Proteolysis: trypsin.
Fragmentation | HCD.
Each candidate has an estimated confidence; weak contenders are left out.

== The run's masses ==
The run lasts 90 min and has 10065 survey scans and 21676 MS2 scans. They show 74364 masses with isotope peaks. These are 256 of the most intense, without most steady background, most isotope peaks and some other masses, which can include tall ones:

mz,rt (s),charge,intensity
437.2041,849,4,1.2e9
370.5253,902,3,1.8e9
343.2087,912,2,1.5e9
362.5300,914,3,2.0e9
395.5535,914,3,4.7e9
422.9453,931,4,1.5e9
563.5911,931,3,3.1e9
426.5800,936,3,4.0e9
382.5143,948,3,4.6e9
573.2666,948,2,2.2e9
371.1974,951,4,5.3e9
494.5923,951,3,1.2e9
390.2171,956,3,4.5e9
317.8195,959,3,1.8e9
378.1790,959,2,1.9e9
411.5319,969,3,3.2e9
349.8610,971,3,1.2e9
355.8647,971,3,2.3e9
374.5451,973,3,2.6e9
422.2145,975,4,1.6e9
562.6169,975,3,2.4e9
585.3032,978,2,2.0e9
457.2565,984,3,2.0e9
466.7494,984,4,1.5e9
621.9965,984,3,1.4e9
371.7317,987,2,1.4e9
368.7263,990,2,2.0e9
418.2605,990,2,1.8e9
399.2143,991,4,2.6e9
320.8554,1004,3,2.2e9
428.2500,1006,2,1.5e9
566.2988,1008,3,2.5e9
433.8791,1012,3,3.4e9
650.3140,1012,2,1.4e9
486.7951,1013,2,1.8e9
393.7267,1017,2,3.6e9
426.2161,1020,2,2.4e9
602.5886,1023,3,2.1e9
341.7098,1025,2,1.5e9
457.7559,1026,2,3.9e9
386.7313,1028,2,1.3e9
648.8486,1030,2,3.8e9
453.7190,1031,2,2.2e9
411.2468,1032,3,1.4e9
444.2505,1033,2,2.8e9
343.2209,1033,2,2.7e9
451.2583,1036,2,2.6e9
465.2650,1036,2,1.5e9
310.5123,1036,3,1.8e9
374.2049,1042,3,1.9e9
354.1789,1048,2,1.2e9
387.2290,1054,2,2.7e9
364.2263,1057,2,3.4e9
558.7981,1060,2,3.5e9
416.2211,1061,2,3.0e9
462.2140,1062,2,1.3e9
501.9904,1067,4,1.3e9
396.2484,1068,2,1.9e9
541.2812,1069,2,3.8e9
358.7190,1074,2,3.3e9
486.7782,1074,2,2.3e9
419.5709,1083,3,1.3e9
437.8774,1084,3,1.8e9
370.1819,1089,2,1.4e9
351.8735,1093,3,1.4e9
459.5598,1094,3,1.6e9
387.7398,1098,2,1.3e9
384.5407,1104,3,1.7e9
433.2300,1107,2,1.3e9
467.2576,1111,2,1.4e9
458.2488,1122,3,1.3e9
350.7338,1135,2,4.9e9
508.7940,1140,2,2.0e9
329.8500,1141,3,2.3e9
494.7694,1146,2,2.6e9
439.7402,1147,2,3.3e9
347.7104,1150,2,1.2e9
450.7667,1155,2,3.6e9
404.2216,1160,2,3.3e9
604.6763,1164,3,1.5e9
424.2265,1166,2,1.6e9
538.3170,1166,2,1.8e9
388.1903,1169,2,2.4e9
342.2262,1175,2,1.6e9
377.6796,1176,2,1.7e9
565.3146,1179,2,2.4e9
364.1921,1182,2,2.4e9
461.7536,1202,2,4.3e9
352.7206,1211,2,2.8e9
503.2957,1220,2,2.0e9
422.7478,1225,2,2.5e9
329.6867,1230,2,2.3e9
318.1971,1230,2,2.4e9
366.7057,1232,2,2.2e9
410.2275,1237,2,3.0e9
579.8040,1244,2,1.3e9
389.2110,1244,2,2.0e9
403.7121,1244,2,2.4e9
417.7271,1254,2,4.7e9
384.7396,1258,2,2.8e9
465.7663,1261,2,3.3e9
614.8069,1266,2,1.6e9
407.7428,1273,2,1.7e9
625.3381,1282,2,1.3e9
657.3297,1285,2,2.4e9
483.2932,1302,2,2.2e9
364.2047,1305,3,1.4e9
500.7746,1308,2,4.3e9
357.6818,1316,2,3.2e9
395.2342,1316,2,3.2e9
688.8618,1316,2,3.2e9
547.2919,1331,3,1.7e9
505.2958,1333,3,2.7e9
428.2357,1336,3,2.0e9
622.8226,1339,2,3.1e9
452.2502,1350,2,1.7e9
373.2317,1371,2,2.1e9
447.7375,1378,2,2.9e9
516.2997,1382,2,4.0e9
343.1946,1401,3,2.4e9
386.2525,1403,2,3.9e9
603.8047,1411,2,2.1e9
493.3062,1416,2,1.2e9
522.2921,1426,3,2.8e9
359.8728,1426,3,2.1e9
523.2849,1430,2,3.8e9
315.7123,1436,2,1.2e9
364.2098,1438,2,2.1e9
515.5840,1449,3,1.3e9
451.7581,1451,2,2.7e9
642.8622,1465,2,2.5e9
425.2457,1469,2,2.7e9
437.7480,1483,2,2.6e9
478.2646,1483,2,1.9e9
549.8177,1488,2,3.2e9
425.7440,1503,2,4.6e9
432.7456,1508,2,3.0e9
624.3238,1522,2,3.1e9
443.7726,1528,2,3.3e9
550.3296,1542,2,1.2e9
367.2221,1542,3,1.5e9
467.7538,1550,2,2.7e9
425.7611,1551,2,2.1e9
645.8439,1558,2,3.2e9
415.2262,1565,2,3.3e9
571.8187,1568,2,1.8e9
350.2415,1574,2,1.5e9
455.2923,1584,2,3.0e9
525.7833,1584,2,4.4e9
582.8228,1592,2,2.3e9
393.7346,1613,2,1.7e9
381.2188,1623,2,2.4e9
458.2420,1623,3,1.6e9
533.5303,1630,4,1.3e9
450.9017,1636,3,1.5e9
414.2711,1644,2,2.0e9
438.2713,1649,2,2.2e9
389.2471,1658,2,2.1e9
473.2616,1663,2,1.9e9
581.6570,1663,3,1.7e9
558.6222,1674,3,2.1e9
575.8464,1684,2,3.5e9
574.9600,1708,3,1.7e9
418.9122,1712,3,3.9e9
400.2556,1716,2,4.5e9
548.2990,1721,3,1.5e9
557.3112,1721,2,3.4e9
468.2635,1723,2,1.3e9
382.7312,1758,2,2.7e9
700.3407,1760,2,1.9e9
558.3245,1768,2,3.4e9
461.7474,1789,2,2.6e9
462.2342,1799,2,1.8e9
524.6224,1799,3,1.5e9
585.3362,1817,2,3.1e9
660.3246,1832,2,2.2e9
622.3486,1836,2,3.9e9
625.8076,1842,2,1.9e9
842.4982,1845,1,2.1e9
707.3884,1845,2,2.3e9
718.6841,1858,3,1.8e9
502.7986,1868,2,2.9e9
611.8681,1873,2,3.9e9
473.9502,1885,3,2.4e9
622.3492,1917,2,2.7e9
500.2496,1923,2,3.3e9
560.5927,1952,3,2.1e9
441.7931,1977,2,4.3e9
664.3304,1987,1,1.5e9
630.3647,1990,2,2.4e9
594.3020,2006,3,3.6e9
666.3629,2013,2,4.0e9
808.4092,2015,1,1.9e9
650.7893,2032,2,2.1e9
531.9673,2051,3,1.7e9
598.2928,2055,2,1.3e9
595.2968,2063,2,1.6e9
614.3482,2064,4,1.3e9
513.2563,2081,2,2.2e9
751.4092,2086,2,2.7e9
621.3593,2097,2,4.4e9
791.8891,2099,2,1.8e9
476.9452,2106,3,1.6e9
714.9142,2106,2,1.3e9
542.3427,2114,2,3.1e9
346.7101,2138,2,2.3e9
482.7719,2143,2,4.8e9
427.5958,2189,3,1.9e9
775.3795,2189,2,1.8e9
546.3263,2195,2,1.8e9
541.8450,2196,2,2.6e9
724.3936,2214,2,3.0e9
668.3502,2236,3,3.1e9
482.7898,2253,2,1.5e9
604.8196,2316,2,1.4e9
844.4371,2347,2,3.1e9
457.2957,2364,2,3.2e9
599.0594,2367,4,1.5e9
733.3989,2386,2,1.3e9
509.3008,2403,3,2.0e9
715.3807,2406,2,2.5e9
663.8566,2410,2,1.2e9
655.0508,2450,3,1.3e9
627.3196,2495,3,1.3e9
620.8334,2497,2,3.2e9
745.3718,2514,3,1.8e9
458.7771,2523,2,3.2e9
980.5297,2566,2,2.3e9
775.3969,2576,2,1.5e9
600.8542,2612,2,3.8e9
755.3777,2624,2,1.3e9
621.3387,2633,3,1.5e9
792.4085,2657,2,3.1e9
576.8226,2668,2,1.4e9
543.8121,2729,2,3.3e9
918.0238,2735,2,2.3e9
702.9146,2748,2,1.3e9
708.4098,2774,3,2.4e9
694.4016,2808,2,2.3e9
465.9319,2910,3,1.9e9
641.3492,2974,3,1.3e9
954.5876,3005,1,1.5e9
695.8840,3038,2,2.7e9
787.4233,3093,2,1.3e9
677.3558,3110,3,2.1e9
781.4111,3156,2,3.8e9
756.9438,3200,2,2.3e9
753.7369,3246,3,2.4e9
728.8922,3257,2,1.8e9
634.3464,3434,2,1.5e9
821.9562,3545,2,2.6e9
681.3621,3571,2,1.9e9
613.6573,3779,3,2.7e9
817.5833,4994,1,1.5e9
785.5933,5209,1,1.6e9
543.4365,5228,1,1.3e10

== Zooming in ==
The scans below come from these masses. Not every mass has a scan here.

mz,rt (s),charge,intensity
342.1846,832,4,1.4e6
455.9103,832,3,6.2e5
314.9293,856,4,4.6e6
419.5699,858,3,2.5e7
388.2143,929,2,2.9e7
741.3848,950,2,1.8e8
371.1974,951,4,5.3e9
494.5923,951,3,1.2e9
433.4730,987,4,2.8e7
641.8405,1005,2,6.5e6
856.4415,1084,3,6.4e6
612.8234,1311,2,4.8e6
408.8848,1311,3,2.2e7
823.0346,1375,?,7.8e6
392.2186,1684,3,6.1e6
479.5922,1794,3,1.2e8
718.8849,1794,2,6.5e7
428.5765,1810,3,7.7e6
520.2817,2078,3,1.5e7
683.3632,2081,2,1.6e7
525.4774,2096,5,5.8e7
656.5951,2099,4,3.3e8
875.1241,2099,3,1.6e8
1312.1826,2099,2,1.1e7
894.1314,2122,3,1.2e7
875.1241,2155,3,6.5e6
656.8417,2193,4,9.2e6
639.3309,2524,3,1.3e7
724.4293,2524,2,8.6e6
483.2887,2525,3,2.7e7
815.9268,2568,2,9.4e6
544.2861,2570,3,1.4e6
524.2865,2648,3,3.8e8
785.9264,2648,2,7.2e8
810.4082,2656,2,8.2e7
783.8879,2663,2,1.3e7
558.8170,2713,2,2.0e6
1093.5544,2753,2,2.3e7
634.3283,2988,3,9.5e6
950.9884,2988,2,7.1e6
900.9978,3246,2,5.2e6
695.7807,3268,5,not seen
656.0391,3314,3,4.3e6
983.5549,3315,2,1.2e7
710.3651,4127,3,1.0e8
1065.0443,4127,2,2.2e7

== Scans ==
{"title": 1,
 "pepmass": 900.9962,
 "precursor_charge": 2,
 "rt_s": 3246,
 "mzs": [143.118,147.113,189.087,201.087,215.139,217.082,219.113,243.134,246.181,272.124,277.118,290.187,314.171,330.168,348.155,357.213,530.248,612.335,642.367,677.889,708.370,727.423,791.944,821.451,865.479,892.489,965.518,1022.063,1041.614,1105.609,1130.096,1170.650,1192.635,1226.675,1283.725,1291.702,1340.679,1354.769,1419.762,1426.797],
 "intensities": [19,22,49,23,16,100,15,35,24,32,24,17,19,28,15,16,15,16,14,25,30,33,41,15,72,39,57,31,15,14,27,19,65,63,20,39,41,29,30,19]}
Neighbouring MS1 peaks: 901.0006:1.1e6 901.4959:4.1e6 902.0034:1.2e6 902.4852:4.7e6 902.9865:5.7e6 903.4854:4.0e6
Peptide call: AFEVALENVRPTVEVK (0.99)
Marked peaks:
- y1, 147.113
- b2, 219.113
- y2, 246.181
- int ALE, 314.171
- int TVE, 330.168
- b3, 348.155
- y3-H2O, 357.213
- y11^2, 642.367
- y12^2, 677.889
- y13^2, 727.423
- y14^2, 791.944
- y15^2, 865.479
- p-NH3^2, 892.489
- y9, 1041.614
- y10, 1170.650
- y11, 1283.725
- y12, 1354.769

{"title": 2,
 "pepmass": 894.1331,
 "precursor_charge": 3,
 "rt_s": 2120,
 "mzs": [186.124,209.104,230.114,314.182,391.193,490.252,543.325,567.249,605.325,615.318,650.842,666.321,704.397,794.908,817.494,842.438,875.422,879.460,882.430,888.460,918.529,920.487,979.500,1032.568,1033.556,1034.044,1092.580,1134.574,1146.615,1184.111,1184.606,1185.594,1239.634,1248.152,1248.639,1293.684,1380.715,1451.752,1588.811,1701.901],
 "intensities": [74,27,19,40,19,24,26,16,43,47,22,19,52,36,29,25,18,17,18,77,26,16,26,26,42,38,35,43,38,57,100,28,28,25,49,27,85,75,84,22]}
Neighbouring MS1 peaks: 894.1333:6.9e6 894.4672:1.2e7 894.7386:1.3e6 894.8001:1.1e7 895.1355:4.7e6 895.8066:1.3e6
Peptide call: [Carbamidomethyl]-KQVSDGVAHIHASFNNTIVTITDR (0.45) / K[Carbamidomethyl]QVSDGVAHIHASFNNTIVTITDR (0.40)
The peaks do not settle the modification site.
Marked peaks, taking the likeliest candidate:
- b1, 186.124
- int AH, 209.104
- b2, 314.182
- y3, 391.193
- b9^2, 490.252
- y5, 605.325
- b5, 615.318
- b12^2, 650.842
- y6, 704.397
- y14^2, 794.908
- b8, 842.438
- p-NH3^3, 888.460
- y8, 918.529
- b9, 979.500
- y9, 1032.568
- y19^2, 1033.556
- b10, 1092.580
- y21^2, 1134.574
- y10, 1146.615
- y22^2, 1184.111
- y22^2 M+1, 1184.606
- y23-NH3^2, 1239.634
- y23^2, 1248.152
- y11, 1293.684
- y12, 1380.715
- y13, 1451.752
- y14, 1588.811
- y15, 1701.901

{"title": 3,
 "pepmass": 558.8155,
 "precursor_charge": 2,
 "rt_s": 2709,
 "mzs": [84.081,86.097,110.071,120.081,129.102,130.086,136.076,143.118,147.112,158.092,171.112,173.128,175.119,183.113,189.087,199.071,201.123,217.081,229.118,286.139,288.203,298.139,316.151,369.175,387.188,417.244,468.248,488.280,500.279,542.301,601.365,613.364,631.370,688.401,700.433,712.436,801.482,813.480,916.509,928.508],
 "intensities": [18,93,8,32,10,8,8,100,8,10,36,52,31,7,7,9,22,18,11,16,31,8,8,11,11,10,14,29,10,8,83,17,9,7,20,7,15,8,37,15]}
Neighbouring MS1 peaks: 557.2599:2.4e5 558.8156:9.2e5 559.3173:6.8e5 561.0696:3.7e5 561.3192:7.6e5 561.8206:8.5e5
Peptide call: GIDTVLTELR (0.75)
Marked peaks:
- imm(L/I), 86.097
- a2, 143.118
- y1-NH3, 158.092
- b2, 171.112
- int TV-CO, 173.128
- y1, 175.119
- int TV-H2O, 183.113
- int DT-CO, 189.087
- int DT-H2O, 199.071
- int TV, 201.123
- int DT, 217.081
- int ID, 229.118
- b3, 286.139
- y2, 288.203
- int DTV-H2O, 298.139
- int DTV, 316.151
- b4-H2O, 369.175
- b4, 387.188
- y3, 417.244
- b5-H2O, 468.248
- y4-H2O, 500.279
- y5-H2O, 613.364
- y5, 631.370
- y6-H2O, 712.436
- y7-H2O, 813.480
- y8-H2O, 928.508

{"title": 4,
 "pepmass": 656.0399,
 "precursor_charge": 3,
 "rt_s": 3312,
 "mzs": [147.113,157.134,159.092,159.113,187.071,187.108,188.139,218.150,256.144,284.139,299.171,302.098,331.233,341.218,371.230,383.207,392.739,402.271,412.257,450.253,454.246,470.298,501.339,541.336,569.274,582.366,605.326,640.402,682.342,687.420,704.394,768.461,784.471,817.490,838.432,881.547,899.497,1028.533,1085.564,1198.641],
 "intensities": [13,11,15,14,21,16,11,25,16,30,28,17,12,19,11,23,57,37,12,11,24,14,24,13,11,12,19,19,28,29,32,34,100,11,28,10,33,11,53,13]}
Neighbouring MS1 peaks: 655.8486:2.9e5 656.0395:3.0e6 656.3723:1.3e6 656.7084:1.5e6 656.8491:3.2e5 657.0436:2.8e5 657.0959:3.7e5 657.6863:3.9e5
Peptide call: VSLGLK[Acetyl]QLGEDPWVAIAK (0.90)
Marked peaks:
- y1, 147.113
- imm(W), 159.092
- a2, 159.113
- int GE, 187.071
- b2, 187.108
- y2, 218.150
- int PW-CO, 256.144
- int PW, 284.139
- int K[Acetyl]Q, 299.171
- int GED, 302.098
- y3, 331.233
- int GLK[Acetyl], 341.218
- int SLGL, 371.230
- int PWV, 383.207
- y7^2, 392.739
- y4, 402.271
- int LK[Acetyl]Q, 412.257
- y8^2, 450.253
- int PWVA, 454.246
- b5, 470.298
- y5, 501.339
- b6, 640.402
- y6, 687.420
- b7, 768.461
- y7, 784.471
- b8, 881.547
- y8, 899.497
- y9, 1028.533
- y10, 1085.564
- y11, 1198.641

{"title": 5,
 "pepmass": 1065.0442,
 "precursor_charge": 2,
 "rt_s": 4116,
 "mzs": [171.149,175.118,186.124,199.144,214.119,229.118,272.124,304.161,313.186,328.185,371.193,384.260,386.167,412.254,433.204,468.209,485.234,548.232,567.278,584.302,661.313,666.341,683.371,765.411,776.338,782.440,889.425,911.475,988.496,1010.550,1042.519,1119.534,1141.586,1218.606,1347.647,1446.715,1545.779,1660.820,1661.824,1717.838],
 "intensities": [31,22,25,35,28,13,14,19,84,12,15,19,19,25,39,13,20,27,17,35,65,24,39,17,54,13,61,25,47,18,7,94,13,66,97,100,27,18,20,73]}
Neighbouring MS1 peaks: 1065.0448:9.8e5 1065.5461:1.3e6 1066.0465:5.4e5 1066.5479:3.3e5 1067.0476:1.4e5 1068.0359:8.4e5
Peptide call: VVNVGDVVEVMVLDIDEER (0.99)
Marked peaks:
- a2, 171.149
- y1, 175.118
- int VN-CO, 186.124
- b2, 199.144
- int VN, 214.119
- int VE, 229.118
- int VGD, 272.124
- y2, 304.161
- b3, 313.186
- int VVE, 328.185
- int VGDV, 371.193
- a4, 384.260
- int NVGD, 386.167
- b4, 412.254
- y3, 433.204
- y4, 548.232
- b6-NH3, 567.278
- b6, 584.302
- y5, 661.313
- b7-NH3, 666.341
- b7, 683.371
- b8-NH3, 765.411
- y6, 776.338
- b8, 782.440
- y7, 889.425
- b9, 911.475
- y8, 988.496
- b10, 1010.550
- y9, 1119.534
- b11, 1141.586
- y10, 1218.606
- y11, 1347.647
- y12, 1446.715
- y13, 1545.779
- y14, 1660.820
- y14 M+1, 1661.824
- y15, 1717.838

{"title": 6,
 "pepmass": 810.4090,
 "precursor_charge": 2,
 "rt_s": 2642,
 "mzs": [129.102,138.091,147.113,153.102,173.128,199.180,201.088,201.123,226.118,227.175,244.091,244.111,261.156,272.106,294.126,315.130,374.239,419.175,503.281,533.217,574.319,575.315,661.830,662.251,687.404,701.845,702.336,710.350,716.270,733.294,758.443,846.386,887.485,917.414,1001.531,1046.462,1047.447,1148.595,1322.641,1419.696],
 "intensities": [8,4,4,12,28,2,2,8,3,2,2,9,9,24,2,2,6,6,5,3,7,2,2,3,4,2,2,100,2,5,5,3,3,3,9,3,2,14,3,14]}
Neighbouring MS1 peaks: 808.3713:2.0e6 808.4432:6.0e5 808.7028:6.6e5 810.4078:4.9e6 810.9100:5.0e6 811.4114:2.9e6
Peptide call: TVPM[Carbamidomethyl]FNDALAELNK (0.60) / TVPMFND[Carbamidomethyl]ALAELNK (0.15)
The peaks do not settle the modification site.
Marked peaks, taking the likeliest candidate:
- y1-H2O, 129.102
- y1, 147.113
- a2, 173.128
- int AE, 201.088
- b2, 201.123
- y2, 261.156
- y3, 374.239
- y4, 503.281
- y5, 574.319
- y11^2, 661.830
- y6, 687.404
- y12^2, 710.350
- int PM[Carbamidomethyl]FNDA, 733.294
- y7, 758.443
- y11, 1322.641
- y12, 1419.696

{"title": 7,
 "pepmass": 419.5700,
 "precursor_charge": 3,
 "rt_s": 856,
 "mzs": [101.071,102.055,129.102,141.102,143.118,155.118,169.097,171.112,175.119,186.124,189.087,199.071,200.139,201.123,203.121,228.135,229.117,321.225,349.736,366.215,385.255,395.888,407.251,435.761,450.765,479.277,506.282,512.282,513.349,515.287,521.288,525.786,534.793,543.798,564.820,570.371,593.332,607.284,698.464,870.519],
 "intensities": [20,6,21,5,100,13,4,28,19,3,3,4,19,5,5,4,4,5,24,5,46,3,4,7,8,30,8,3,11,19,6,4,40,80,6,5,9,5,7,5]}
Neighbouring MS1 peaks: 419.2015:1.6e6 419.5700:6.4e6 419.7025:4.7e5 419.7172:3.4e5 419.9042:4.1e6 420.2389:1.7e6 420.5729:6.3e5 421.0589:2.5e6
Peptide call: AVESGDKK[Carbamidomethyl]PLR (0.40) / AVESGDK[Carbamidomethyl]KPLR (0.35)
The peaks do not settle the modification site.
Marked peaks, taking the likeliest candidate:
- imm(E), 102.055
- a2, 143.118
- b2, 171.112
- y1, 175.119
- int VE-CO, 201.123
- int VE, 229.117
- y5^2, 349.736
- y3, 385.255
- y10^3, 395.888
- y6^2, 407.251
- y7^2, 435.761
- y8^2, 479.277
- y9-H2O^2, 534.793
- y9^2, 543.798
- y4, 570.371
- y10^2, 593.332
- y5, 698.464
- y7, 870.519

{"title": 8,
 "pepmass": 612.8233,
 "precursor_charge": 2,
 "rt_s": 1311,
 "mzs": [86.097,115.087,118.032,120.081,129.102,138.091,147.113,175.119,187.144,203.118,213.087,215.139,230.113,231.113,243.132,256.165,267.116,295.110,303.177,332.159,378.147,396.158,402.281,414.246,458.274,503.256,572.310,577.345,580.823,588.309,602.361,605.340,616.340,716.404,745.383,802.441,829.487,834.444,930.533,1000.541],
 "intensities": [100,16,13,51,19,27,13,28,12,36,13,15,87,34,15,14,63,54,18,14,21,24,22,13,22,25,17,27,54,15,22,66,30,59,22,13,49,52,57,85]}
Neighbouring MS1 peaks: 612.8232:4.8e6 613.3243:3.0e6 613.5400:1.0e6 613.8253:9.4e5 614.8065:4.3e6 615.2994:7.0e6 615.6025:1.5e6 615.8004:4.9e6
Peptide call: M[Oxidation]FTINAEVRK (0.99)
Marked peaks:
- imm(L/I), 86.097
- imm(F), 120.081
- y1-H2O, 129.102
- y1, 147.113
- b2-CH4SO, 231.113
- a2, 267.116
- b2, 295.110
- b3-CH4SO, 332.159
- b3-H2O, 378.147
- b3, 396.158
- y3, 402.281
- p-CH4SO^2, 580.823
- y5, 602.361
- y6, 716.404
- y7, 829.487
- y8, 930.533

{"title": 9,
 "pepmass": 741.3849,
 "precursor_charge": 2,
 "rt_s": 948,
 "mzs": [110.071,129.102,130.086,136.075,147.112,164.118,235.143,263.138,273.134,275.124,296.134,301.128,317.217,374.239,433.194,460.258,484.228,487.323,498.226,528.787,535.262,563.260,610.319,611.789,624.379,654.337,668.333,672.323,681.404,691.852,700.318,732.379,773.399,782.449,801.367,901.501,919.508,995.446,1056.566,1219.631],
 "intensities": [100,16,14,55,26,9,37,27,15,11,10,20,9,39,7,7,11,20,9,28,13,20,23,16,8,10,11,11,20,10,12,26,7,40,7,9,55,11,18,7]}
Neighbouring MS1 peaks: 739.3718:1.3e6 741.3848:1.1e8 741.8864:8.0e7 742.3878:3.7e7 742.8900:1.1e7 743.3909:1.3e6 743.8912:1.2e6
Peptide call: VYYHHTGHIGGIK (0.99)
Marked peaks:
- imm(H), 110.071
- y1-H2O, 129.102
- y1-NH3, 130.086
- imm(Y), 136.075
- y1, 147.112
- a2, 235.143
- b2, 263.138
- int YH-CO, 273.134
- int HH, 275.124
- int HTG, 296.134
- int YH, 301.128
- y3, 317.217
- y4, 374.239
- int HHTG, 433.194
- y9^2, 460.258
- y5, 487.323
- b8^2, 498.226
- y10^2, 528.787
- a4, 535.262
- b4, 563.260
- y11^2, 610.319
- b11^2, 611.789
- y6, 624.379
- b12^2, 668.333
- a5, 672.323
- y7, 681.404
- y12^2, 691.852
- b5, 700.318
- p-H2O^2, 732.379
- y8, 782.449
- b6, 801.367
- y9-H2O, 901.501
- y9, 919.508
- b8, 995.446
- y10, 1056.566
- y11, 1219.631

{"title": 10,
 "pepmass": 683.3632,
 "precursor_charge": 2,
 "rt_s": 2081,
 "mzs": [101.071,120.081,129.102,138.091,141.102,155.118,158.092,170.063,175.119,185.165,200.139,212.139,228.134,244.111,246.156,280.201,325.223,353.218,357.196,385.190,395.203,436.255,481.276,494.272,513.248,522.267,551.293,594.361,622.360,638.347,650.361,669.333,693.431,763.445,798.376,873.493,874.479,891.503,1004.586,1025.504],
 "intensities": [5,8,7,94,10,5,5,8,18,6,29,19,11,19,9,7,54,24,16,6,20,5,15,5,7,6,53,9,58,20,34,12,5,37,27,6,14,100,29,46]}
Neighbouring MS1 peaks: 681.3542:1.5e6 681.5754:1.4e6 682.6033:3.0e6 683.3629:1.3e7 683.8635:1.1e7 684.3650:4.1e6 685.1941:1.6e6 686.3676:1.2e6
Peptide call: METIAKH[Oxidation]RHAR (0.20) / METIAKHRH[Oxidation]AR (0.20)
The peaks do not settle the modification site.
Marked peaks, taking the likeliest candidate:
- y1-NH3, 158.092
- y1, 175.119
- y2, 246.156
- y7-NH3, 874.479
- y7, 891.503
- y8, 1004.586

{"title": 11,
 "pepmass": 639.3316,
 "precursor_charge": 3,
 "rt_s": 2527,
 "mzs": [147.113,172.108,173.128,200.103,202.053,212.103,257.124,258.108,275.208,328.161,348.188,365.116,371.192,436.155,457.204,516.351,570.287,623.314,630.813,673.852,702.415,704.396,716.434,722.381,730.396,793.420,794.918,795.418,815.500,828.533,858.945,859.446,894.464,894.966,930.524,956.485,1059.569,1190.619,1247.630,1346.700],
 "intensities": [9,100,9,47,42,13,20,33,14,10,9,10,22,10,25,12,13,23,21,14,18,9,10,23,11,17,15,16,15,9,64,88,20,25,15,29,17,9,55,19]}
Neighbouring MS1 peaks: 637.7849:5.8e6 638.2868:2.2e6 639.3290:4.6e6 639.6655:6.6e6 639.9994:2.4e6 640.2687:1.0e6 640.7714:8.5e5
Peptide call: [Carbamidomethyl]-AAGAELVGMEDLADQIKK (0.85)
Marked peaks:
- y1, 147.113
- a2, 172.108
- b2, 200.103
- b3, 257.124
- int GAE, 258.108
- y2, 275.208
- b4, 328.161
- int GAEL, 371.192
- b5, 457.204
- y4, 516.351
- b6, 570.287
- y12^2, 673.852
- y6, 702.415
- y13^2, 730.396
- y14^2, 794.918
- y14^2 M+1, 795.418
- y7, 815.500
- y16^2, 858.945
- y16^2 M+1, 859.446
- y17^2, 894.464
- y17^2 M+1, 894.966
- y8, 930.524
- y9, 1059.569
- y10, 1190.619
- y11, 1247.630
- y12, 1346.700

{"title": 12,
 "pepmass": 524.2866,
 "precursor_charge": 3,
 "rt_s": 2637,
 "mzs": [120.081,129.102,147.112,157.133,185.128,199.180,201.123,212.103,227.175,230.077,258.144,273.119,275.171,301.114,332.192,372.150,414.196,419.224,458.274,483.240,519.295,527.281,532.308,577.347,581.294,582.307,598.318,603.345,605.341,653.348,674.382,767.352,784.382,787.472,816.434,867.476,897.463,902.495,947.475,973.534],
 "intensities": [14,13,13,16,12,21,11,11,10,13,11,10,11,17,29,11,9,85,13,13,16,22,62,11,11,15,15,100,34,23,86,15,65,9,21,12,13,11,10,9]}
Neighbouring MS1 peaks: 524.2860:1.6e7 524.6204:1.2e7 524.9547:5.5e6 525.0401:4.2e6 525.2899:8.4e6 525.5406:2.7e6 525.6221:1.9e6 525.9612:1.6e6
Peptide call: LLDNAAADLAAISGQK (0.99)
Marked peaks:
- y1-H2O, 129.102
- y1, 147.112
- int LA-CO, 157.133
- int LA, 185.128
- a2, 199.180
- int IS, 201.123
- b2, 227.175
- int DN, 230.077
- y2-NH3, 258.144
- int SGQ, 273.119
- y2, 275.171
- int DNA, 301.114
- y3, 332.192
- int DNAA, 372.150
- int LDNA, 414.196
- y4, 419.224
- b5, 527.281
- y5, 532.308
- b6-NH3, 581.294
- b6, 598.318
- y6, 603.345
- y7, 674.382
- b8-NH3, 767.352
- b8, 784.382
- y8, 787.472
- b9, 897.463
- y9, 902.495
- y10, 973.534

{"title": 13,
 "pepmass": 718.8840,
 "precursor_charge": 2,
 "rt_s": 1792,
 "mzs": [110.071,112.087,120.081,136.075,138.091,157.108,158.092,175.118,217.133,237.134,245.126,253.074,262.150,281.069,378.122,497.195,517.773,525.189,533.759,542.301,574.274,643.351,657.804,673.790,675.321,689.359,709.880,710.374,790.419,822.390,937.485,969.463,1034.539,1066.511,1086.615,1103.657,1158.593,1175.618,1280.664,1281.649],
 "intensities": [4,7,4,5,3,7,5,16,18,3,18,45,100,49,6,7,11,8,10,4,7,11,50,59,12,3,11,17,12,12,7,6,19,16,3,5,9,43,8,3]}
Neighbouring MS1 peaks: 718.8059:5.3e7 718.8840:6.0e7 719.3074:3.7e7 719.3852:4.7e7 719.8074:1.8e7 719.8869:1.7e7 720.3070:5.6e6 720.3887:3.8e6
Peptide call: RPFYQVVVADSR (0.90)
Marked peaks:
- imm(R-NH3), 112.087
- imm(F), 120.081
- imm(Y), 136.075
- y1-H2O, 157.108
- y1-NH3, 158.092
- y1, 175.118
- b2-NH3, 237.134
- y2-NH3, 245.126
- y2, 262.150
- b5-NH3, 675.321
- p-H2O^2, 709.880
- p-NH3^2, 710.374
- b10-NH3, 1158.593
- b10, 1175.618
- y11, 1280.664

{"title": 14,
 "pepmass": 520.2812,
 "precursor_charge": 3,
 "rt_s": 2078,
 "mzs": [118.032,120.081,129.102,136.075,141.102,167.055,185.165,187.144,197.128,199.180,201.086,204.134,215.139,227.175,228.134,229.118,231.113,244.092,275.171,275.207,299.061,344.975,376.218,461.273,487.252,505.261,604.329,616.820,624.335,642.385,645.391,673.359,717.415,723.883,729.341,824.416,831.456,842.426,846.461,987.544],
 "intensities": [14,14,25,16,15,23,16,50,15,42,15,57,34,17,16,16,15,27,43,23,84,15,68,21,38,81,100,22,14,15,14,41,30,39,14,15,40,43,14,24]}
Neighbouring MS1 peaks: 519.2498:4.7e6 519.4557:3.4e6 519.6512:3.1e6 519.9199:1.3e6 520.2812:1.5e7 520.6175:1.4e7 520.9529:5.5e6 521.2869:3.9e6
Peptide call: not identified

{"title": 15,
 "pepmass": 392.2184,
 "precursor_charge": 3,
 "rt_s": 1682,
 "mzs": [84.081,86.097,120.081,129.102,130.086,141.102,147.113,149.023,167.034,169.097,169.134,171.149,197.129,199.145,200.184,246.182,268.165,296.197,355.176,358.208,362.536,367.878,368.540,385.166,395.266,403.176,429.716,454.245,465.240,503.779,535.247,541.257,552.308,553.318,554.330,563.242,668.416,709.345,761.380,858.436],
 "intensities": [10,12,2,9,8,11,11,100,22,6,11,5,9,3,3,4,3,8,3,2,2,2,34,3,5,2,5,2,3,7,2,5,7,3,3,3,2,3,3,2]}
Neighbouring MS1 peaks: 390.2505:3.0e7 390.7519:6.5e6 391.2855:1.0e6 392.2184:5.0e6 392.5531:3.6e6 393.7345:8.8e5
Peptide call: APVVVPAGVDVK and an aluminium ion in place of three protons (+23.958 Da), position not fixed by the fragments (0.90)
Marked peaks:
- imm(K-NH3), 84.081
- y1-H2O, 129.102
- y1-NH3, 130.086
- a2, 141.102
- y1, 147.113
- b2, 169.097
- y2, 246.182
- b3, 268.165
- int PVV, 296.197
- y7^2, 355.176
- y11^3, 368.540
- y3, 385.166
- int PVVV, 395.266
- y9^2, 454.245
- y10^2, 503.779
- y5, 541.257
- y11^2, 552.308
- int PAGVD[Cation:Al]V, 563.242
- y7, 709.345

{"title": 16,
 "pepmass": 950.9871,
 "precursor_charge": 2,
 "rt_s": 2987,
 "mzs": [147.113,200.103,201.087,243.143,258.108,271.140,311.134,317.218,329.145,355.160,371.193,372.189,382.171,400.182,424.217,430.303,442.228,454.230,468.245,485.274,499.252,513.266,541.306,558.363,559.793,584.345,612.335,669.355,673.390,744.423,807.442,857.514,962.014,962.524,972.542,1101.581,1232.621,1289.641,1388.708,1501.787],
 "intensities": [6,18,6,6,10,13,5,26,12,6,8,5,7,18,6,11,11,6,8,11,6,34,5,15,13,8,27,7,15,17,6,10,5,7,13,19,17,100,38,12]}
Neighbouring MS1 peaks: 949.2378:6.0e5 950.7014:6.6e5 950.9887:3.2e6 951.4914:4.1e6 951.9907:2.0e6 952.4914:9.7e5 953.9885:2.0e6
Peptide call: AAGAELVGMEDLADQIK[Acetyl]K (0.90)
Marked peaks:
- y1, 147.113
- b3, 200.103
- int AE, 201.087
- a4, 243.143
- int GAE, 258.108
- b4, 271.140
- y2, 317.218
- int AGAE, 329.145
- int GAEL, 371.193
- a5, 372.189
- b5-H2O, 382.171
- b5, 400.182
- y3, 430.303
- a6, 485.274
- b6, 513.266
- y4, 558.363
- a7, 584.345
- b7, 612.335
- b8, 669.355
- y5, 673.390
- y6, 744.423
- y7, 857.514
- y8, 972.542
- y9, 1101.581
- y10, 1232.621
- y11, 1289.641
- y12, 1388.708
- y13, 1501.787

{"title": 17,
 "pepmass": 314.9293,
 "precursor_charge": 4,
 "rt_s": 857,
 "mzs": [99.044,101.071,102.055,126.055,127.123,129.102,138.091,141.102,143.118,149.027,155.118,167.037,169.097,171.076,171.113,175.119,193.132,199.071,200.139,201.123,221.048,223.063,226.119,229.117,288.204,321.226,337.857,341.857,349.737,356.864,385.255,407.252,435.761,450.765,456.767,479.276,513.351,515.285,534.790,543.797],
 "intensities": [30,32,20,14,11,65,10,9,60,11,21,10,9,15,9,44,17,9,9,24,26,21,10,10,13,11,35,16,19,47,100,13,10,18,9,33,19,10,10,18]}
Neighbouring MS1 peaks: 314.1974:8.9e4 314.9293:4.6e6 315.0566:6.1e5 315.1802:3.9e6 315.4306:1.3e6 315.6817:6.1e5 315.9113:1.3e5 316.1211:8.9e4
Peptide call: AVESGDK[Carbamidomethyl]KPLR (0.40) / AVESGD[Carbamidomethyl]KKPLR (0.25)
The peaks do not settle the modification site.
Marked peaks, taking the likeliest candidate:
- imm(E), 102.055
- a2, 143.118
- b2, 171.113
- y1, 175.119
- y3^2, 193.132
- int VE-CO, 201.123
- int VE, 229.117
- y2, 288.204
- y5^2, 349.737
- y3, 385.255
- y6^2, 407.252
- y7^2, 435.761
- y8^2, 479.276
- y4, 513.351
- y9-H2O^2, 534.790
- y9^2, 543.797

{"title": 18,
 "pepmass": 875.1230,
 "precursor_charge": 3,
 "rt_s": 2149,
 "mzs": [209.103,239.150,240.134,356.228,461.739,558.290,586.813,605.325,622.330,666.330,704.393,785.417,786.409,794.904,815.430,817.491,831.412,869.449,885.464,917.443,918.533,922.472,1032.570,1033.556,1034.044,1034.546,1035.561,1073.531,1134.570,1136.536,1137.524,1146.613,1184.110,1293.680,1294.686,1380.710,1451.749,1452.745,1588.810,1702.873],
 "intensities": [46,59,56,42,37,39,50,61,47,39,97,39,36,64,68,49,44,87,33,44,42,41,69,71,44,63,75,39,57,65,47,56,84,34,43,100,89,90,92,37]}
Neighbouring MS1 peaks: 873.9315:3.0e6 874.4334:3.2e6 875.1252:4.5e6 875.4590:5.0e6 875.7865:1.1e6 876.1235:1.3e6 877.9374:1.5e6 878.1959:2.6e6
Peptide call: KQVSDGVAHIHASFNNTIVTITDR (0.99)
Marked peaks:
- int AH, 209.103
- b2-H2O, 239.150
- b2-NH3, 240.134
- b3, 356.228
- b9^2, 461.739
- b5, 558.290
- b11^2, 586.813
- y5, 605.325
- b12^2, 622.330
- y6, 704.393
- b8, 785.417
- y14^2, 794.904
- p-NH3^3, 869.449
- y8, 918.533
- b9, 922.472
- y9, 1032.570
- y19^2, 1033.556
- b10, 1035.561
- y21^2, 1134.570
- y10, 1146.613
- y22^2, 1184.110
- y11, 1293.680
- y11 M+1, 1294.686
- y12, 1380.710
- y13, 1451.749
- y13 M+1, 1452.745
- y14, 1588.810

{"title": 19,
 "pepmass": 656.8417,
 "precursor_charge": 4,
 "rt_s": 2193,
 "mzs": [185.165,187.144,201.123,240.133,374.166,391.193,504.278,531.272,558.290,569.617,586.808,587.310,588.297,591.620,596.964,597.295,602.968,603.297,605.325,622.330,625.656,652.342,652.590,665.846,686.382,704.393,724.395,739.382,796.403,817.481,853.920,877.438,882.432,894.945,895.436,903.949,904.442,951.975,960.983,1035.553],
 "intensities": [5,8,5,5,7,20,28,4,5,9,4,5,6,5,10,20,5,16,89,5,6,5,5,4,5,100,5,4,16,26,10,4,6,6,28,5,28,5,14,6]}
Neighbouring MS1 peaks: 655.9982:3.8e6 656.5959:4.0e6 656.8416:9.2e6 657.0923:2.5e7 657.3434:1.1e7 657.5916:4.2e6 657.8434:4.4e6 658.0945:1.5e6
Against scan 18, this peptide measures about 0.99 Da heavier. Shared peaks include scan 18's b5, b10, b11^2, b12^2, y5 and y6.
Peptide call: KQVSDGVAHIHASFNN[Deamidated]TIVTITDR (0.80) / KQVSDGVAHIHASFN[Deamidated]NTIVTITDR (0.15)
The peaks do not settle the modification site.
Marked peaks, taking the likeliest candidate:
- int VT, 201.123
- b2-NH3, 240.133
- y3-NH3, 374.166
- y3, 391.193
- y4, 504.278
- b15^3, 531.272
- b5, 558.290
- b16^3, 569.617
- b11^2, 586.808
- y5-H2O, 587.310
- y5-NH3, 588.297
- b6-H2O, 597.295
- b17^3, 603.297
- y5, 605.325
- b12^2, 622.330
- p-H2O^4, 652.342
- p-NH3^4, 652.590
- b13^2, 665.846
- y6-H2O, 686.382
- y6, 704.393
- b14^2, 739.382
- b15^2, 796.403
- y7, 817.481
- b16^2, 853.920
- b17-H2O^2, 895.436
- b17^2, 904.442
- b18-H2O^2, 951.975
- b18^2, 960.983
- b10, 1035.553

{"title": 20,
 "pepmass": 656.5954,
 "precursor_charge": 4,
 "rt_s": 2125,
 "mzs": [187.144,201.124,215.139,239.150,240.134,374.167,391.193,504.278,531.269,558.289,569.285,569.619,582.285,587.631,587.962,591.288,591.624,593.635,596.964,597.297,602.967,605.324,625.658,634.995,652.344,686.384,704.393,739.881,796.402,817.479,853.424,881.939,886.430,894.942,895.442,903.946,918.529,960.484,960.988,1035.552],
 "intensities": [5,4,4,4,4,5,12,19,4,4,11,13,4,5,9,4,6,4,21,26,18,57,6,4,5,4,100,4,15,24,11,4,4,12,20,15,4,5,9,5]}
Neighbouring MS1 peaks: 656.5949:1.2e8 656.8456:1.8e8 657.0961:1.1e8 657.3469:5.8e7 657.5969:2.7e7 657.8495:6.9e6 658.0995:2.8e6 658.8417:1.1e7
The same neutral mass as scan 18, in a different charge state and at about the same time. The peaks in common include that scan's b5, b10, y5, y6 and y8.
Peptide call: KQVSDGVAHIHASFNNTIVTITDR (0.90)
Marked peaks:
- int TI-CO, 187.144
- int VT, 201.124
- int TI, 215.139
- b2-H2O, 239.150
- b2-NH3, 240.134
- y3-NH3, 374.167
- y3, 391.193
- y4, 504.278
- b15^3, 531.269
- b5, 558.289
- b16^3, 569.285
- b16^3 M+1, 569.619
- b6-H2O, 597.297
- b17^3, 602.967
- y5, 605.324
- p-NH3^4, 652.344
- y6-H2O, 686.384
- y6, 704.393
- b15^2, 796.402
- y7, 817.479
- b16^2, 853.424
- b17-H2O^2, 894.942
- b17-NH3^2, 895.442
- b17^2, 903.946
- y8, 918.529
- b18^2, 960.484
- b18^2 M+1, 960.988
- b10, 1035.552

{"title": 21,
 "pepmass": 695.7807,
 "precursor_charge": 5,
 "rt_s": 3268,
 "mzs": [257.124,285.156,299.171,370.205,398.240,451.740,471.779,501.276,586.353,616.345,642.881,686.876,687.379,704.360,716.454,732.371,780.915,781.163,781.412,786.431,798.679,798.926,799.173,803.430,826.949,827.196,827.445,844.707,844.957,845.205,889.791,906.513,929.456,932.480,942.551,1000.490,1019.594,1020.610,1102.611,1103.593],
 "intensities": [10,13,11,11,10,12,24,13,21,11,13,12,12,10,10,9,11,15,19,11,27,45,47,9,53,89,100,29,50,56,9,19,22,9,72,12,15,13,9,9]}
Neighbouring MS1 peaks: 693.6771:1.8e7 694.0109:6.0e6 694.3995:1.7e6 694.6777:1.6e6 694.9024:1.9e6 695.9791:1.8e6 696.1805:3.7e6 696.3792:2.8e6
Peptide call: VAIANVLKEEGFIEDFKVEGDTKPELELTLK (0.60)
Marked peaks:
- y8^2, 471.779
- y10^2, 586.353
- y16^3, 616.345
- y6, 716.454
- y14^2, 786.431
- y21^3, 803.430
- y8, 942.551

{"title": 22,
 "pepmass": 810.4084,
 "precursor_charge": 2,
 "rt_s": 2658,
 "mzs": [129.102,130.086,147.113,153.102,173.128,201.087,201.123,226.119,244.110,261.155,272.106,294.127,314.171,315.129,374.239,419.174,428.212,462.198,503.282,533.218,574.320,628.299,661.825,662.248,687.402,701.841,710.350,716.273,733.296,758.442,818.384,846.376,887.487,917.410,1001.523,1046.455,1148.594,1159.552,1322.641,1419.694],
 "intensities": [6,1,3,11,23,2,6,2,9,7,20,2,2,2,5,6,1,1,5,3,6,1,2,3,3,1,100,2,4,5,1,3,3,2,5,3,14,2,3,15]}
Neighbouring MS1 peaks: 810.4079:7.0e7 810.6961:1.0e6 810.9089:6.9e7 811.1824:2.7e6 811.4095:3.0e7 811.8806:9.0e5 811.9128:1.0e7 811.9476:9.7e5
Peptide call: TVPM[Carbamidomethyl]FNDALAELNK (0.60) / TVPMFND[Carbamidomethyl]ALAELNK (0.15)
The peaks do not settle the modification site.
Marked peaks, taking the likeliest candidate:
- y1-H2O, 129.102
- y1-NH3, 130.086
- y1, 147.113
- a2, 173.128
- int AE, 201.087
- b2, 201.123
- y2, 261.155
- int LAE, 314.171
- y3, 374.239
- int AELN, 428.212
- y4, 503.282
- y5, 574.320
- y11^2, 661.825
- y6, 687.402
- y12-NH3^2, 701.841
- y12^2, 710.350
- int PM[Carbamidomethyl]FNDA, 733.296
- y7, 758.442
- y11, 1322.641
- y12, 1419.694

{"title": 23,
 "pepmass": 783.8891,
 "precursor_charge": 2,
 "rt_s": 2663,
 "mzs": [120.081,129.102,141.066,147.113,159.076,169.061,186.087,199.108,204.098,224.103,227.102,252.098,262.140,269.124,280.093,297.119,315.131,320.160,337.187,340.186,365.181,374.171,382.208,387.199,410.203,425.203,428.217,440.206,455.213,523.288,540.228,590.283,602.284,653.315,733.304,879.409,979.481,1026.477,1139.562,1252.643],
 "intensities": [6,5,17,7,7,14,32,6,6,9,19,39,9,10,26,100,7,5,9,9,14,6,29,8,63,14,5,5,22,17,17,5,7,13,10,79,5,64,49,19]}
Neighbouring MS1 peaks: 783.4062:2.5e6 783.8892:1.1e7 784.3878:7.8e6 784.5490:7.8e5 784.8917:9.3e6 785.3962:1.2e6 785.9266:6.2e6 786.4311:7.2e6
Peptide call: E[Carbamidomethyl]QIIFPEIDYDK (0.70)
Marked peaks:
- imm(F), 120.081
- y1-H2O, 129.102
- y1, 147.113
- a1, 159.076
- int PE-CO, 199.108
- int PE, 227.102
- y2, 262.140
- b2-H2O, 297.119
- b2, 315.131
- int PEI, 340.186
- int FPE, 374.171
- b3-H2O, 410.203
- y3, 425.203
- b3, 428.217
- y7^2, 440.206
- int PEID, 455.213
- b4-H2O, 523.288
- y4, 540.228
- y5, 653.315
- int PEIDYD, 733.304
- y7, 879.409
- y8, 1026.477
- y9, 1139.562
- y10, 1252.643

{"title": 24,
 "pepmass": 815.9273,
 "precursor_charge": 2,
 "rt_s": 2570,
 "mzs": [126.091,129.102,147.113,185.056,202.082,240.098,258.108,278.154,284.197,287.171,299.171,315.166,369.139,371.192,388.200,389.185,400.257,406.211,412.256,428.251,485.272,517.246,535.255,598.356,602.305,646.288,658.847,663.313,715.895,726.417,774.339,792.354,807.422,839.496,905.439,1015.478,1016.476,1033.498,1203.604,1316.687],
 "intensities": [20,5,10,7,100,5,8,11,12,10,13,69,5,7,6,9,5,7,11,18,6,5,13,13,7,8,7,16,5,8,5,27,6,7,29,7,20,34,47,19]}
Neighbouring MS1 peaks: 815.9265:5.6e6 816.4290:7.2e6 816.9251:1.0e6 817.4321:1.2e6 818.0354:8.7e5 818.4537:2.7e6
Peptide call: SNIIK[Acetyl]QIEQEQMK (0.99)
Marked peaks:
- imm(K(ac)-NH3), 126.091
- y1-H2O, 129.102
- y1, 147.113
- b2-NH3, 185.056
- b2, 202.082
- int EQ-H2O, 240.098
- int EQ, 258.108
- y2, 278.154
- int IK[Acetyl], 284.197
- a3, 287.171
- int K[Acetyl]Q, 299.171
- b3, 315.166
- int QIE, 371.192
- y3-H2O, 388.200
- y3-NH3, 389.185
- a4, 400.257
- y3, 406.211
- int IK[Acetyl]Q, 412.256
- b4, 428.251
- y4-H2O, 517.246
- y4, 535.255
- b5, 598.356
- y9^2, 602.305
- y5-NH3, 646.288
- y10^2, 658.847
- y5, 663.313
- b6, 726.417
- y6-H2O, 774.339
- y6, 792.354
- b7, 839.496
- y7, 905.439
- y8-H2O, 1015.478
- y8-NH3, 1016.476
- y8, 1033.498
- y9, 1203.604
- y10, 1316.687

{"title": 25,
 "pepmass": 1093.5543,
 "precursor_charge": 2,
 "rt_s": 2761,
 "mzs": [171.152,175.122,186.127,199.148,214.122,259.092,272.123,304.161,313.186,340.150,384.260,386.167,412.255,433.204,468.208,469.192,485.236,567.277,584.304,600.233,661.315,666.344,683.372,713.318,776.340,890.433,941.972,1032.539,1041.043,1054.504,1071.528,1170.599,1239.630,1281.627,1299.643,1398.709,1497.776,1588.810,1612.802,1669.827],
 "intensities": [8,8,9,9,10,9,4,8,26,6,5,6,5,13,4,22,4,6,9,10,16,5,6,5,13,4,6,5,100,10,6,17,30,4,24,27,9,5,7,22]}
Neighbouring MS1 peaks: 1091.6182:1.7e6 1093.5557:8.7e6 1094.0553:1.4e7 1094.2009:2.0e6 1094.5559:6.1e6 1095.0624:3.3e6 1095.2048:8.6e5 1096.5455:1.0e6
Peptide call: not identified

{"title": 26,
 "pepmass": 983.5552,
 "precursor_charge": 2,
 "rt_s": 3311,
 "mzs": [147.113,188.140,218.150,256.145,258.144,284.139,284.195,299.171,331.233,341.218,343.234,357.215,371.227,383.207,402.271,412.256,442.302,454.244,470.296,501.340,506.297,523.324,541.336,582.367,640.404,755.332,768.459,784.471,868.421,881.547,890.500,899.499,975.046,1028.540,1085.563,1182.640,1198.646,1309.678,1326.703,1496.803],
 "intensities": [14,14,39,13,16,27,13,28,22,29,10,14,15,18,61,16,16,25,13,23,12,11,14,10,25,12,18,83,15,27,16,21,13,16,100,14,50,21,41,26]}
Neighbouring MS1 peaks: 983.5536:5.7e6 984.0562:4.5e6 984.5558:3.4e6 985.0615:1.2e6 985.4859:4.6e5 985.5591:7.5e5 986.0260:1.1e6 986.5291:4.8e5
Same neutral mass as scan 4, at another charge and at about the same time. The peaks in common include scan 4's y3, y4, y5, y7, y8, y9, y10 and y11.
Peptide call: VSLGLK[Acetyl]QLGEDPWVAIAK (0.90)
Marked peaks:
- y1, 147.113
- y2, 218.150
- int PW-CO, 256.145
- int SLG, 258.144
- int PW, 284.139
- int LK[Acetyl], 284.195
- int K[Acetyl]Q, 299.171
- y3, 331.233
- int GLK[Acetyl], 341.218
- b4, 357.215
- int SLGL, 371.227
- int PWV, 383.207
- y4, 402.271
- int LK[Acetyl]Q, 412.256
- a5, 442.302
- int PWVA, 454.244
- b5, 470.296
- y5, 501.340
- b6, 640.404
- b7, 768.459
- y7, 784.471
- b8, 881.547
- y16^2, 890.500
- y8, 899.499
- p-NH3^2, 975.046
- y9, 1028.540
- y10, 1085.563
- b11, 1182.640
- y11, 1198.646
- y12-NH3, 1309.678
- y12, 1326.703
- y13, 1496.803

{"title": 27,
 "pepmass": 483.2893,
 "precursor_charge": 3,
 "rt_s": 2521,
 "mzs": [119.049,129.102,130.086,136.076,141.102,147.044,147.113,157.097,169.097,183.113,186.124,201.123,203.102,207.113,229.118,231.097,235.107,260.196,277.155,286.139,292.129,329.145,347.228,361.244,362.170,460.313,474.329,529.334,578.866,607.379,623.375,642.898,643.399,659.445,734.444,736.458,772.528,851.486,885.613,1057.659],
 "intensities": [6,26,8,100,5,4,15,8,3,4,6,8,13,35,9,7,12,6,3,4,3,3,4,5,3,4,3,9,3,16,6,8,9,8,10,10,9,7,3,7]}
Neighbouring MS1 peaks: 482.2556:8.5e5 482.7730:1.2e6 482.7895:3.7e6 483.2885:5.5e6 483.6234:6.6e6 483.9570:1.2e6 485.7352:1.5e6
Peptide call: YAGVGDIIK[Carbamidomethyl]ITIK (0.90)
Marked peaks:
- y1-H2O, 129.102
- y1-NH3, 130.086
- imm(Y), 136.076
- y1, 147.113
- int GV, 157.097
- int DI-CO, 201.123
- a2, 207.113
- int DI, 229.118
- b2, 235.107
- y2, 260.196
- int GDI, 286.139
- b3, 292.129
- int GVGD, 329.145
- y3, 361.244
- y4, 474.329
- y9^2, 529.334
- y10^2, 578.866
- y11^2, 607.379
- y12^2, 642.898
- y12^2 M+1, 643.399
- y5, 659.445
- y6, 772.528
- y7, 885.613
- y9, 1057.659

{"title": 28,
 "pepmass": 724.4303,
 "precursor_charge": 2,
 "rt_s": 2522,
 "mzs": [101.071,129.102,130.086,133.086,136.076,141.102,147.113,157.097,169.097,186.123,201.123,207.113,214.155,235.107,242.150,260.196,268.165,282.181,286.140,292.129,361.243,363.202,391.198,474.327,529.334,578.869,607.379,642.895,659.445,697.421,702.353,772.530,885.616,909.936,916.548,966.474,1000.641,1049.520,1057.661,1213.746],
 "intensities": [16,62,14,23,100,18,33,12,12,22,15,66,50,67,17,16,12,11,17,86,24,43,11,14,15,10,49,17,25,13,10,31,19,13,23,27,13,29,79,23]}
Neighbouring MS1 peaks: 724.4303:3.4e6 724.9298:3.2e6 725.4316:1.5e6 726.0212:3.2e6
The same neutral mass as scan 27, in a different charge state and at about the same time. The peaks in common include that scan's y5, y6, y7, y9, y9^2, y10^2, y11^2 and y12^2.
Peptide call: YAGVGDIIK[Carbamidomethyl]ITIK (0.90)
Marked peaks:
- y1-H2O, 129.102
- y1-NH3, 130.086
- imm(Y), 136.076
- y1, 147.113
- int GV, 157.097
- a2, 207.113
- b2, 235.107
- y2, 260.196
- int GDI, 286.140
- b3, 292.129
- y3, 361.243
- a4, 363.202
- b4, 391.198
- y4, 474.327
- y9^2, 529.334
- y10^2, 578.869
- y11^2, 607.379
- y12^2, 642.895
- y5, 659.445
- y6, 772.530
- y7, 885.616
- y8, 1000.641
- y9, 1057.661
- y11, 1213.746

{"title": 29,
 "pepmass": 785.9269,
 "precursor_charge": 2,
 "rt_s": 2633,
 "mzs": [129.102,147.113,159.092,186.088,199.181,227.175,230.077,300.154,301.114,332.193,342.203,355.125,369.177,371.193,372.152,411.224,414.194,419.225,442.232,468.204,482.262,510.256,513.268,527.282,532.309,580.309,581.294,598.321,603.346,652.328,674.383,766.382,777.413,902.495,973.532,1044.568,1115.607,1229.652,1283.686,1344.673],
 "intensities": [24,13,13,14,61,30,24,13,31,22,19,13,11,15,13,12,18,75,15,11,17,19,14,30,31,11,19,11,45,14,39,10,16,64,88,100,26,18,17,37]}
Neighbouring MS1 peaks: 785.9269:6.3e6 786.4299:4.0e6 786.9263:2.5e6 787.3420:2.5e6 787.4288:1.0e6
Same neutral mass as scan 12, at another charge and at about the same time. Recurring here: that scan's y1, y3, y4, y5, y6, y7, y9 and y10.
Peptide call: LLDNAAADLAAISGQK (0.99)
Marked peaks:
- y1-H2O, 129.102
- y1, 147.113
- int NA, 186.088
- a2, 199.181
- b2, 227.175
- int DN, 230.077
- int ADL, 300.154
- int DNA, 301.114
- y3, 332.193
- b3, 342.203
- int AADL, 371.193
- int DNAA, 372.152
- y4, 419.225
- b5-NH3, 510.256
- b5, 527.282
- y5, 532.309
- b6-H2O, 580.309
- b6-NH3, 581.294
- b6, 598.321
- y6, 603.346
- b7-NH3, 652.328
- y7, 674.383
- p-NH3^2, 777.413
- y9, 902.495
- y10, 973.532
- y11, 1044.568
- y12, 1115.607
- y13, 1229.652
- y14, 1344.673

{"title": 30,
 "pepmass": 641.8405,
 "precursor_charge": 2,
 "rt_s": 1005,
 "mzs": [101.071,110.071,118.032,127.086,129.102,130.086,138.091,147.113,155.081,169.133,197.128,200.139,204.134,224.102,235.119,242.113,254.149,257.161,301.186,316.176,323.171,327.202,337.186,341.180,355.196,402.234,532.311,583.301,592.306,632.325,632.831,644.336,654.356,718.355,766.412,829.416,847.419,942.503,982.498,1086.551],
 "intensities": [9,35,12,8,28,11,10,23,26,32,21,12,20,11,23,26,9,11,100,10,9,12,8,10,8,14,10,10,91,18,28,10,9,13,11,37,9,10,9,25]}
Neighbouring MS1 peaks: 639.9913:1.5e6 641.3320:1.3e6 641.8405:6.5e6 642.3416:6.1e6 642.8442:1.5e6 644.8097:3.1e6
Peptide call: VPGSIGQNQTPGK (0.99)
Marked peaks:
- imm(Q), 101.071
- int PG-CO, 127.086
- y1-H2O, 129.102
- y1-NH3, 130.086
- y1, 147.113
- int PG, 155.081
- a2, 169.133
- b2, 197.128
- y2, 204.134
- int PGS-H2O, 224.102
- int PGS, 242.113
- b3, 254.149
- y3, 301.186
- b4-H2O, 323.171
- b4, 341.180
- int PGSI, 355.196
- y4, 402.234
- y12-H2O^2, 583.301
- y12^2, 592.306
- p-H2O^2, 632.831
- y6, 644.336
- y8, 829.416
- y9, 942.503
- b10, 982.498
- y11, 1086.551

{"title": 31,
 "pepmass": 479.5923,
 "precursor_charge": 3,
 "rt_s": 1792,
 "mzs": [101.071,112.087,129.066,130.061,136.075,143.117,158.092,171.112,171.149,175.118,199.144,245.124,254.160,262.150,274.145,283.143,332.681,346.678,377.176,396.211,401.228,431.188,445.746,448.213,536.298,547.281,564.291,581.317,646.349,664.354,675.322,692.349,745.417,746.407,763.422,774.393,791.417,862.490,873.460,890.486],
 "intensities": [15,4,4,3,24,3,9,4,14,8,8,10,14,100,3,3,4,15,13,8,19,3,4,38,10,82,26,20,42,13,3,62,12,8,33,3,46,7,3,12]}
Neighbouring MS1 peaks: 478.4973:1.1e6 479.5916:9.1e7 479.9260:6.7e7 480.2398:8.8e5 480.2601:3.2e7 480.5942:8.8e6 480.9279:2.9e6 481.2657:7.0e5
Peptide call: RPFYQVVVADSR (0.99)
Marked peaks:
- imm(Q), 101.071
- imm(R-NH3), 112.087
- imm(Y), 136.075
- int VA-CO, 143.117
- y1-NH3, 158.092
- int VA, 171.112
- int VV-CO, 171.149
- y1, 175.118
- int VV, 199.144
- y2-NH3, 245.124
- b2, 254.160
- y2, 262.150
- y5^2, 274.145
- b5^2, 346.678
- y3, 377.176
- b6^2, 396.211
- b3, 401.228
- y4-NH3, 431.188
- b7^2, 445.746
- y4, 448.213
- a4, 536.298
- y5, 547.281
- b4, 564.291
- y6, 646.349
- a5, 664.354
- b5-NH3, 675.322
- b5, 692.349
- y7, 745.417
- a6, 763.422
- b6-NH3, 774.393
- b6, 791.417
- a7, 862.490
- b7-NH3, 873.460
- b7, 890.486

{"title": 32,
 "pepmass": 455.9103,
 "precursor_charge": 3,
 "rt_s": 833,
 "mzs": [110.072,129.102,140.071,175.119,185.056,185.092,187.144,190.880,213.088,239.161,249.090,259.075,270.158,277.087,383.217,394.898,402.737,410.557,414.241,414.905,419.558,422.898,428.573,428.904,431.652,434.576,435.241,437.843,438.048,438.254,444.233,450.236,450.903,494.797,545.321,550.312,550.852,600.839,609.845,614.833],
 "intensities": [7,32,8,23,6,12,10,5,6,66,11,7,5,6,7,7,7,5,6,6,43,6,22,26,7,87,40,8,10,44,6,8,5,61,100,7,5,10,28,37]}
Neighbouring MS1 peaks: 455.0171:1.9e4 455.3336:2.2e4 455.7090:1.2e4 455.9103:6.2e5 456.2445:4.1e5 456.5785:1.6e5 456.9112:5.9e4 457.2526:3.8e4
Peptide call: M[Oxidation]ETIAKHRHAR (0.99)
Marked peaks:
- imm(H), 110.072
- y1, 175.119
- b2-CH4SO, 213.088
- a2, 249.090
- b2-H2O, 259.075
- y4^2, 270.158
- b2, 277.087
- y3, 383.217
- y6^2, 402.737
- p-CH4SO^3, 434.576
- y7^2, 438.254
- p-NH3^3, 450.236
- y8^2, 494.797
- y9^2, 545.321
- y10-H2O^2, 600.839
- y10^2, 609.845

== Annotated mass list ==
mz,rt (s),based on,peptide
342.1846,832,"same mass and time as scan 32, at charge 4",M[Oxidation]ETIAKHRHAR
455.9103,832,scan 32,M[Oxidation]ETIAKHRHAR
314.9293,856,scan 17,AVESGDK[Carbamidomethyl]KPLR (only a guess)
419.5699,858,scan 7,AVESGDKK[Carbamidomethyl]PLR (only a guess)
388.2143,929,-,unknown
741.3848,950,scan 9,VYYHHTGHIGGIK
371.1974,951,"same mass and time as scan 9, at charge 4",VYYHHTGHIGGIK
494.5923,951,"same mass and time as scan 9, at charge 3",VYYHHTGHIGGIK
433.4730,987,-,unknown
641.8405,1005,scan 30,VPGSIGQNQTPGK
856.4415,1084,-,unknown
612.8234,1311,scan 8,M[Oxidation]FTINAEVRK
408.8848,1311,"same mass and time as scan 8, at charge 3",M[Oxidation]FTINAEVRK
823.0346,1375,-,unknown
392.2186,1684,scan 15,"APVVVPAGVDVK, carrying an aluminium ion in place of three protons (+23.958 Da) at an undetermined site"
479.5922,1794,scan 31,RPFYQVVVADSR
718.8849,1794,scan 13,RPFYQVVVADSR
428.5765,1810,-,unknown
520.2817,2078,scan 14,unknown
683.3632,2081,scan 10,METIAKH[Oxidation]RHAR (only a guess)
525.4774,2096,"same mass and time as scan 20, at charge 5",KQVSDGVAHIHASFNNTIVTITDR
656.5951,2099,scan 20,KQVSDGVAHIHASFNNTIVTITDR
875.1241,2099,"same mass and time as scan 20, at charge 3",KQVSDGVAHIHASFNNTIVTITDR
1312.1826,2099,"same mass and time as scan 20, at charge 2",KQVSDGVAHIHASFNNTIVTITDR
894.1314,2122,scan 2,[Carbamidomethyl]-KQVSDGVAHIHASFNNTIVTITDR (site uncertain)
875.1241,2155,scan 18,KQVSDGVAHIHASFNNTIVTITDR
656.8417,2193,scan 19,KQVSDGVAHIHASFNN[Deamidated]TIVTITDR (site uncertain)
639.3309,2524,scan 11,[Carbamidomethyl]-AAGAELVGMEDLADQIKK
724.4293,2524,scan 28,YAGVGDIIK[Carbamidomethyl]ITIK
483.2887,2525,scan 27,YAGVGDIIK[Carbamidomethyl]ITIK
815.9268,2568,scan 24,SNIIK[Acetyl]QIEQEQMK
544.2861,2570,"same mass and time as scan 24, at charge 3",SNIIK[Acetyl]QIEQEQMK
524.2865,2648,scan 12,LLDNAAADLAAISGQK
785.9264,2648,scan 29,LLDNAAADLAAISGQK
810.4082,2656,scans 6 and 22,TVPM[Carbamidomethyl]FNDALAELNK (uncertain)
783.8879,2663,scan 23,E[Carbamidomethyl]QIIFPEIDYDK (uncertain)
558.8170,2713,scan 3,GIDTVLTELR (uncertain)
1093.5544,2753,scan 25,unknown
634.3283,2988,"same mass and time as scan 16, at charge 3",AAGAELVGMEDLADQIK[Acetyl]K
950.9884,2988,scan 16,AAGAELVGMEDLADQIK[Acetyl]K
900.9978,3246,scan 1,AFEVALENVRPTVEVK
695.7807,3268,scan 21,VAIANVLKEEGFIEDFKVEGDTKPELELTLK (uncertain)
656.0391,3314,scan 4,VSLGLK[Acetyl]QLGEDPWVAIAK
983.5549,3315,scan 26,VSLGLK[Acetyl]QLGEDPWVAIAK
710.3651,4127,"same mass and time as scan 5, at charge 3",VVNVGDVVEVMVLDIDEER
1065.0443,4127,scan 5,VVNVGDVVEVMVLDIDEER